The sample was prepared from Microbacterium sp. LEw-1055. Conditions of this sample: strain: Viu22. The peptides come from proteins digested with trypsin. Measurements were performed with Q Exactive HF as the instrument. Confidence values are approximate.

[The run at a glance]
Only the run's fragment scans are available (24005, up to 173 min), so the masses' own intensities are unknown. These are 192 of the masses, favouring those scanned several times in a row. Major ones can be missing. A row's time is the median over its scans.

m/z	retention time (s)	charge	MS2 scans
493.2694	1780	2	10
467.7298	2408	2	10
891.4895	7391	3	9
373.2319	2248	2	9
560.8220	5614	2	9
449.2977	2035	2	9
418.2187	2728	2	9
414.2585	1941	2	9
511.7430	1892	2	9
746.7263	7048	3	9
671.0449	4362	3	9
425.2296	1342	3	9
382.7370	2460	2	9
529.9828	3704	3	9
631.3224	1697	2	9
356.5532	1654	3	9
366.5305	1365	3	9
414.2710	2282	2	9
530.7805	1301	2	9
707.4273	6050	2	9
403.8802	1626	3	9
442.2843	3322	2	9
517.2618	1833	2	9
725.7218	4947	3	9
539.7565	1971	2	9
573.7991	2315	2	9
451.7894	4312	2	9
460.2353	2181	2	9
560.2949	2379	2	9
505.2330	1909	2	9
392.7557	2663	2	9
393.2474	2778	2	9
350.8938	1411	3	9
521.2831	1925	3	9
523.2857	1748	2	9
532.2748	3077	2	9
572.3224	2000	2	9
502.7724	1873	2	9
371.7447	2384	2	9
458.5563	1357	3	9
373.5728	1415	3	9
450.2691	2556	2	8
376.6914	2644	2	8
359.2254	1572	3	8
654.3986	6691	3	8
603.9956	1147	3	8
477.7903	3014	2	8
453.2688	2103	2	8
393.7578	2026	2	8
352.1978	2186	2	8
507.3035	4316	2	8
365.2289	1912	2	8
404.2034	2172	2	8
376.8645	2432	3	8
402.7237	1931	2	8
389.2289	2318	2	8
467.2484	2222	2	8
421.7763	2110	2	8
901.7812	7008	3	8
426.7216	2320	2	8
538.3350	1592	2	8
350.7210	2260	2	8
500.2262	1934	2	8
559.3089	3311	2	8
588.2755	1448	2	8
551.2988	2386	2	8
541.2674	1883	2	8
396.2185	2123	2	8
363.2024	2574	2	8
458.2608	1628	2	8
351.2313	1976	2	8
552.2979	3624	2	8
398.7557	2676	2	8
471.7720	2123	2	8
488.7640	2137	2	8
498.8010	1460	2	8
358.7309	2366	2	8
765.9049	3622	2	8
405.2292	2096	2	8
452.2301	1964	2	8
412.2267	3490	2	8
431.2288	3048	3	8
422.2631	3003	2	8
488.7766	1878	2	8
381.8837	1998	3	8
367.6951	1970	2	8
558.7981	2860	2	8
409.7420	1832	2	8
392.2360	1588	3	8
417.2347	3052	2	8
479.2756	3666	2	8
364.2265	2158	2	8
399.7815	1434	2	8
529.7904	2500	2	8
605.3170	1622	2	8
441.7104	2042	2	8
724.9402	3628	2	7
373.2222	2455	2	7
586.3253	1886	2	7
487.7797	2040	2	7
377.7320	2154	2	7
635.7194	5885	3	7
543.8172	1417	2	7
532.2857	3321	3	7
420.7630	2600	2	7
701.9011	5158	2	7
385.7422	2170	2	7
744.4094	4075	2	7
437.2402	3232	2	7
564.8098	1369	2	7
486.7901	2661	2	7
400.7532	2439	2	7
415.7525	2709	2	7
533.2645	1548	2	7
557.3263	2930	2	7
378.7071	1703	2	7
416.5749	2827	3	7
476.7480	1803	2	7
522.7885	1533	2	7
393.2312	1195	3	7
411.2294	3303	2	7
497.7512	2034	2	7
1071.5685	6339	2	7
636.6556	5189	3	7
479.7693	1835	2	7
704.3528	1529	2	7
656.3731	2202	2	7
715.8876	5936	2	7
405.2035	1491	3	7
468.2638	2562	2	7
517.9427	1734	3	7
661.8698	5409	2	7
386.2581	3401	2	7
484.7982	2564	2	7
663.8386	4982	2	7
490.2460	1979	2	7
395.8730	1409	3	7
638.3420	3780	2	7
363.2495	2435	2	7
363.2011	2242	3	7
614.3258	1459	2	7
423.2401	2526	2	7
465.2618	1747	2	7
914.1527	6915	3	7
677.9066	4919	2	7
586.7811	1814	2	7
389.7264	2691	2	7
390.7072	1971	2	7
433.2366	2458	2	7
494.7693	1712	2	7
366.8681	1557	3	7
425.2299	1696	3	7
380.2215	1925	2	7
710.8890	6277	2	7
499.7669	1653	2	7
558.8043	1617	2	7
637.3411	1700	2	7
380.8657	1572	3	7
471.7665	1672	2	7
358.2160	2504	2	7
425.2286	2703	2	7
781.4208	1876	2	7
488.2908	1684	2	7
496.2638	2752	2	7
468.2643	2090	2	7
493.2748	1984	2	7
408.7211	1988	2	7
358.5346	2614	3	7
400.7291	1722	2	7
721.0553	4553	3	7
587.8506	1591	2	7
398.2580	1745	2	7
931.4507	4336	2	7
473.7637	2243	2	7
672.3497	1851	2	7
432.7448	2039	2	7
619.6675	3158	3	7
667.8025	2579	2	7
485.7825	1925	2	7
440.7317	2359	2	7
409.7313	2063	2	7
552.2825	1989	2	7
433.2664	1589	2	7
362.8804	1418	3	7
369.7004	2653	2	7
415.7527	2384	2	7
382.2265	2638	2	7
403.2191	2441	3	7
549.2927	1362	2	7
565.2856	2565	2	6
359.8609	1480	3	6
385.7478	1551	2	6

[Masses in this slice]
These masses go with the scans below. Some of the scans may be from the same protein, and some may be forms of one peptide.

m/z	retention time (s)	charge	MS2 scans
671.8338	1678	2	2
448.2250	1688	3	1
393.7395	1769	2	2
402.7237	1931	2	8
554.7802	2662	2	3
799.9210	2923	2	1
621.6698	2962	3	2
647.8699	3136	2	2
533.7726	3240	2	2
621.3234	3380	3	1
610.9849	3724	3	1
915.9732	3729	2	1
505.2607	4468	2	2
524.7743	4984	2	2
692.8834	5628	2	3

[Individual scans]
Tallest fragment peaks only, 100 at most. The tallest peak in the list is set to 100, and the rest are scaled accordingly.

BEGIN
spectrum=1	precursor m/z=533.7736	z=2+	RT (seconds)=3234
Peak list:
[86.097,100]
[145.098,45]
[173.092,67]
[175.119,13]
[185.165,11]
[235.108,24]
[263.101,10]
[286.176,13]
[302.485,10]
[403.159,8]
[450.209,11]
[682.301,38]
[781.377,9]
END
Interpreted peaks: 175.12 y1 +R | 450.21 y4 +SMG | 682.30 y6 +TM | 781.38 y7 +V | 173.09 b2 +TA | 286.18 b3 +L | 145.10 a2 | 86.10 L/I immonium
Putative peptide: TALVTMSMGR
Certainty: 99%

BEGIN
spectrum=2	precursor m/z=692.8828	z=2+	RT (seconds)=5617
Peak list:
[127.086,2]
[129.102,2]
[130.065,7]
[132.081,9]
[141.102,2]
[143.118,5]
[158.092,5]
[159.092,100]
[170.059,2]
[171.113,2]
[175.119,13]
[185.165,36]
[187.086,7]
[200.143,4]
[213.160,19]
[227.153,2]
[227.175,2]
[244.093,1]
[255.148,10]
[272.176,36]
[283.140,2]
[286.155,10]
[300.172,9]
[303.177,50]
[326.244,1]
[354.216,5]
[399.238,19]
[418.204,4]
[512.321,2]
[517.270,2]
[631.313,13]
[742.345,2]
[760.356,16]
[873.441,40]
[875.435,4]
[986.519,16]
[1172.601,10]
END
Interpreted peaks: 175.12 y1 +R | 303.18 y3 +GA | 418.20 y4 +D | 517.27 y5 +V | 631.31 y6 +N | 760.36 y7 +E | 873.44 y8 +L | 986.52 y9 +I | 1172.60 y10 +W | 213.16 b2 +IV | 399.24 b3 +W | 512.32 b4 +I | 158.09 y1-17 | 742.35 y7-18 | 185.17 a2 | 227.18 internal IL | 244.09 internal EN | 272.18 internal WI-28 | 286.16 internal VW | 300.17 internal WI | 159.09 W immonium
Putative peptide: IVWILENVDGAR
Certainty: 99%
From: Glycerol kinase (glpK, A0A147EXN0, Microbacterium testaceum)

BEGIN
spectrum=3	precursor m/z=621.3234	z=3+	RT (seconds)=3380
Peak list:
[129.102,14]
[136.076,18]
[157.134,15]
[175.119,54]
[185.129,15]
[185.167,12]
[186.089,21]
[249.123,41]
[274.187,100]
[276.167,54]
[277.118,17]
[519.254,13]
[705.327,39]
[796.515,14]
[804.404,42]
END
Interpreted peaks: 175.12 y1 +R | 276.17 y2 +T | 519.25 y4 +QD | 705.33 y5 +W | 804.40 y6 +V | 157.13 internal AI-28 | 185.13 internal AI | 186.09 internal NA | 136.08 Y immonium
Putative peptide: NTGKPVYNAIVWQDTR
Certainty: 90%
From: Glycerol kinase (glpK, A0A147EXN0, Microbacterium testaceum)

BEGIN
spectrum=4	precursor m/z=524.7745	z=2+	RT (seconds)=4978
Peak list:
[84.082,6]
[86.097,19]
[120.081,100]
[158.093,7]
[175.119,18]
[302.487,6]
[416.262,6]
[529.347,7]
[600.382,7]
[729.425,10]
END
Interpreted peaks: 175.12 y1 +R | 416.26 y4 +AGL | 529.35 y5 +L | 600.38 y6 +A | 729.43 y7 +E | 158.09 y1-17 | 86.10 L/I immonium | 120.08 F immonium
Putative peptide: DGFEALAGLR
Certainty: 99%

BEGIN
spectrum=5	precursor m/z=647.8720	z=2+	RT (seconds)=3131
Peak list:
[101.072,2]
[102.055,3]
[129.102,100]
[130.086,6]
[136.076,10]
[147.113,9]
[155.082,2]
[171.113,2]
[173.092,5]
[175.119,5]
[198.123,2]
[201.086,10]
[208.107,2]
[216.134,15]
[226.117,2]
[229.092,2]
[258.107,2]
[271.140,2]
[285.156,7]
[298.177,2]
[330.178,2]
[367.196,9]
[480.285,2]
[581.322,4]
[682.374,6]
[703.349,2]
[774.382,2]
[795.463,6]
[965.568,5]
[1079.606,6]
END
Interpreted peaks: 147.11 y1 +K | 367.20 y3 +GY | 480.29 y4 +L | 581.32 y5 +T | 682.37 y6 +T | 795.46 y7 +L | 965.57 y9 +GL | 1079.61 y10 +N | 216.13 b2 +SK | 330.18 b3 +N | 129.10 y1-18 | 130.09 y1-17 | 198.12 b2-18 | 298.18 b6-18^2 | 285.16 internal NGL | 136.08 Y immonium
Putative peptide: SKNGLLTTLGYK
Certainty: 99%
From: Glycerol kinase (glpK, A0A147EXN0, Microbacterium testaceum)

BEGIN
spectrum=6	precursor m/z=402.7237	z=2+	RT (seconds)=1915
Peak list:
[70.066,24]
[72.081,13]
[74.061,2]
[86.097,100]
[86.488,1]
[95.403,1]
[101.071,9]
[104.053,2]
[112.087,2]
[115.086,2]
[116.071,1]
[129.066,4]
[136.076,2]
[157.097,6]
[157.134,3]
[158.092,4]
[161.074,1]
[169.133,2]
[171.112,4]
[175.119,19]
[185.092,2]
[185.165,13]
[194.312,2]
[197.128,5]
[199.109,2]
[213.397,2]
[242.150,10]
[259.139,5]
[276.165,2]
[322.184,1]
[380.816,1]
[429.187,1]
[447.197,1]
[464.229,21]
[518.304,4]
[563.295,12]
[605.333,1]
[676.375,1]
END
Interpreted peaks: 175.12 y1 +R | 276.17 y2 +T | 464.23 y4 +GM | 563.30 y5 +V | 676.38 y6 +I | 129.07 b2 +GA | 242.15 b3 +I | 158.09 y1-17 | 259.14 y2-17 | 447.20 y4-17 | 101.07 a2 | 157.10 internal VG | 72.08 V immonium | 74.06 T immonium | 86.10 L/I immonium | 104.05 M immonium | 112.09 R-17 immonium
Putative peptide: GAIVGMTR
Certainty: 50%
Alternative assignments: GALVGMTR - 50%
From: Glycerol kinase (glpK, A0A147EXN0, Microbacterium testaceum)

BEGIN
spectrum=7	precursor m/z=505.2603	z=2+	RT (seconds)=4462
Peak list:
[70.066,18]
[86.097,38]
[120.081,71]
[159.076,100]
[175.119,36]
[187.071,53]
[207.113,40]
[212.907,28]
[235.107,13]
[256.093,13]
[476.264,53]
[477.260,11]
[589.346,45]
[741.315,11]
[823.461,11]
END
Interpreted peaks: 175.12 y1 +R | 476.26 y4 +VMA | 589.35 y5 +L | 823.46 y7 +SF | 187.07 b2 +DA | 256.09 b3-18 | 159.08 a2 | 207.11 internal SF-28 | 235.11 internal SF | 86.10 L/I immonium | 120.08 F immonium
Putative peptide: DASFLVMAR
Certainty: 99%

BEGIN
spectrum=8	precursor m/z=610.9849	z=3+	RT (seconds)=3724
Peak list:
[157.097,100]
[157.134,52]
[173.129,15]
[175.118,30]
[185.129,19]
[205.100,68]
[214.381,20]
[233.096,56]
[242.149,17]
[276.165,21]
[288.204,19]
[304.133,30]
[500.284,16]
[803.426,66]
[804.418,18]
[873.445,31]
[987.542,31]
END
Interpreted peaks: 175.12 y1 +R | 500.28 y4 +PEV | 873.45 y8 | 185.13 b2 +AL | 242.15 b3 +G | 157.13 a2
Putative peptide: ALGMTNGTIVSGQTPEVR
Certainty: 90%

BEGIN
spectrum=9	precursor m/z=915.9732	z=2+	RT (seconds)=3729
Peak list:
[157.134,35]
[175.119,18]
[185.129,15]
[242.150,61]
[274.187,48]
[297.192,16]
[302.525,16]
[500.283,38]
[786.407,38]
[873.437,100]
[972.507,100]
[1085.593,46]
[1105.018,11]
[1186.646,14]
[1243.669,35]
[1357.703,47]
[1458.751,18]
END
The same neutral mass as scan 8, at another charge and at about the same time. The peaks in common include that scan's b2, b3, y1, y4 and y8.
Interpreted peaks: 175.12 y1 +R | 274.19 y2 +V | 500.28 y4 +PE | 786.41 y7 +GQT | 873.44 y8 +S | 972.51 y9 +V | 1085.59 y10 +I | 1186.65 y11 +T | 1243.67 y12 +G | 1357.70 y13 +N | 1458.75 y14 +T | 185.13 b2 +AL | 242.15 b3 +G | 157.13 a2
Putative peptide: ALGMTNGTIVSGQTPEVR
Certainty: 99%

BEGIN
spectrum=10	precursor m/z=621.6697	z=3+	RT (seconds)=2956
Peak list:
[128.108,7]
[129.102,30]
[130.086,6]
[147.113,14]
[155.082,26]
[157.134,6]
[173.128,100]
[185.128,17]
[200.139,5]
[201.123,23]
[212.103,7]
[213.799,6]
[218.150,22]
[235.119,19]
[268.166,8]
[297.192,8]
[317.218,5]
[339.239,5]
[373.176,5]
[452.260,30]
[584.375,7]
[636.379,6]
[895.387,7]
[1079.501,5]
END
Interpreted peaks: 147.11 y1 +K | 218.15 y2 +A | 317.22 y3 +V | 584.38 y6 +PGL | 201.12 b2 +TV | 129.10 y1-18 | 130.09 y1-17 | 200.14 y2-18 | 173.13 a2 | 155.08 internal PG | 157.13 internal IA-28 | 185.13 internal IA | 268.17 internal PGL
Putative peptide: TVELDREHDIAPGLVAK
Certainty: 90%

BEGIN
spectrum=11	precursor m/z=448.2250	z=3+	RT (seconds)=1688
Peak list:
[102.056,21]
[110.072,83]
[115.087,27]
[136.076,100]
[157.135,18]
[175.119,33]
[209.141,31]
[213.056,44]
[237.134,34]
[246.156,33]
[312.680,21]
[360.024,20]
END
Interpreted peaks: 175.12 y1 +R | 246.16 y2 +A | 237.13 b2 +HV | 209.14 a2 | 102.06 E immonium | 110.07 H immonium
Putative peptide: HVISSLETDDAR
Certainty: 90%

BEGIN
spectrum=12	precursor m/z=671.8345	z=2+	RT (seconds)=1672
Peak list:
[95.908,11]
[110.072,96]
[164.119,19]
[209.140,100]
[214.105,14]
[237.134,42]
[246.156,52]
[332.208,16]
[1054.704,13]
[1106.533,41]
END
Interpreted peaks: 246.16 y2 +AR | 1106.53 y10 | 237.13 b2 +HV | 332.21 b3-18 | 209.14 a2 | 110.07 H immonium
Putative peptide: HVISSLETDDAR
Certainty: 60%
Alternative assignments: anything else - 40%

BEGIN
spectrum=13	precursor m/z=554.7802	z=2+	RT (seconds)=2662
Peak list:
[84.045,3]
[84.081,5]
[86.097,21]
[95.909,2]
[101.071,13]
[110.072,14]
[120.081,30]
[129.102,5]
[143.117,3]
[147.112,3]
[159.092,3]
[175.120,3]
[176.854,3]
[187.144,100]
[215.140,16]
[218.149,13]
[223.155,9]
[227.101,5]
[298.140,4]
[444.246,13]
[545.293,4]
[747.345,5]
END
Interpreted peaks: 147.11 y1 +K | 218.15 y2 +A | 444.25 y4 +PE | 545.29 y5 +T | 747.35 y7 +SD | 215.14 b2 +TL | 129.10 y1-18 | 187.14 a2 | 227.10 internal PE | 298.14 internal PEA | 84.05 E-18 immonium | 84.08 K-17 immonium | 86.10 L/I immonium | 120.08 F immonium
Putative peptide: TLFSDTPEAK
Certainty: 99%

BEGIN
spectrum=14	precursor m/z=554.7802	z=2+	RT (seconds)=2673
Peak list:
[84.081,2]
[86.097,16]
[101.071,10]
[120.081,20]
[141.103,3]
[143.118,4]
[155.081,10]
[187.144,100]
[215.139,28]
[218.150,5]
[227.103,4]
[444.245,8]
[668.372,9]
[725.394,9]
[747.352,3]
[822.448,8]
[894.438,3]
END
Same precursor as scan 13 and at about the same time. Shared peaks include scan 13's b2, y2, y4 and y7.
Interpreted peaks: 218.15 y2 +AK | 444.25 y4 +PE | 747.35 y7 +SDT | 215.14 b2 +TL | 187.14 a2 | 227.10 internal PE | 84.08 K-17 immonium | 86.10 L/I immonium | 120.08 F immonium
Putative peptide: TLFSDTPEAK
Certainty: 90%

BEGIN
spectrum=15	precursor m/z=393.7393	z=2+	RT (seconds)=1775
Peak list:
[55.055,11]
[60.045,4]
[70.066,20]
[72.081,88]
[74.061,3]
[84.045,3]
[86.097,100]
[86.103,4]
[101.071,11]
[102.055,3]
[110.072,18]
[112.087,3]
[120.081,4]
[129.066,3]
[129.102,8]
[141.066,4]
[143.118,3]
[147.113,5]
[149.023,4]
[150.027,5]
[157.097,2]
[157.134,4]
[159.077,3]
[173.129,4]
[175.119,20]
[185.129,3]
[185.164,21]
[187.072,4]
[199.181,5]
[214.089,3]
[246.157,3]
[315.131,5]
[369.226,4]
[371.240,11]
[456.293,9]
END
Interpreted peaks: -
Putative peptide: no confident match

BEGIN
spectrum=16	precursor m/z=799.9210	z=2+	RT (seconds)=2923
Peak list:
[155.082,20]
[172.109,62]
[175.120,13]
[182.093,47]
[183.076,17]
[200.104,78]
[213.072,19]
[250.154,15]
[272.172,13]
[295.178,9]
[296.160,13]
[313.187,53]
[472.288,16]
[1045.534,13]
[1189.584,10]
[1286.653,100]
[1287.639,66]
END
Interpreted peaks: 175.12 y1 +R | 472.29 y4 +PLS | 1045.53 y9 | 1189.58 y11 +SG | 1286.65 y12 +P | 200.10 b2 +QA | 313.19 b3 +I | 182.09 b2-18 | 183.08 b2-17 | 295.18 b3-18 | 296.16 b3-17 | 172.11 a2 | 155.08 internal GP
Putative peptide: QAIPSGPGYQQPLSR
Certainty: 90%

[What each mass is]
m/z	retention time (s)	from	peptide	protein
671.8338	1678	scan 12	HVISSLETDDAR (uncertain)	-
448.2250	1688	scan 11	HVISSLETDDAR	-
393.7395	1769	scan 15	unlabelled	-
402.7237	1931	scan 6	GAIVGMTR (I or L uncertain)	glpK
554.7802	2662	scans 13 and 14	TLFSDTPEAK	-
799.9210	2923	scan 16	QAIPSGPGYQQPLSR	-
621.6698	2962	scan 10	TVELDREHDIAPGLVAK	-
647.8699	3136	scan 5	SKNGLLTTLGYK	glpK
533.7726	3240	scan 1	TALVTMSMGR	-
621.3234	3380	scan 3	NTGKPVYNAIVWQDTR	glpK
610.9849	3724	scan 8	ALGMTNGTIVSGQTPEVR	-
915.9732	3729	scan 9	ALGMTNGTIVSGQTPEVR	-
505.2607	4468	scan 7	DASFLVMAR	-
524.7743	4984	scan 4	DGFEALAGLR	-
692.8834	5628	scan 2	IVWILENVDGAR	glpK

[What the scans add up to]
- Scans 2, 3, 5 and 6: 4 peptides of Glycerol kinase (glpK, A0A147EXN0, Microbacterium testaceum). These scans cover residues 91-106, 139-150, 282-293 and 363-370 of its 503 residues.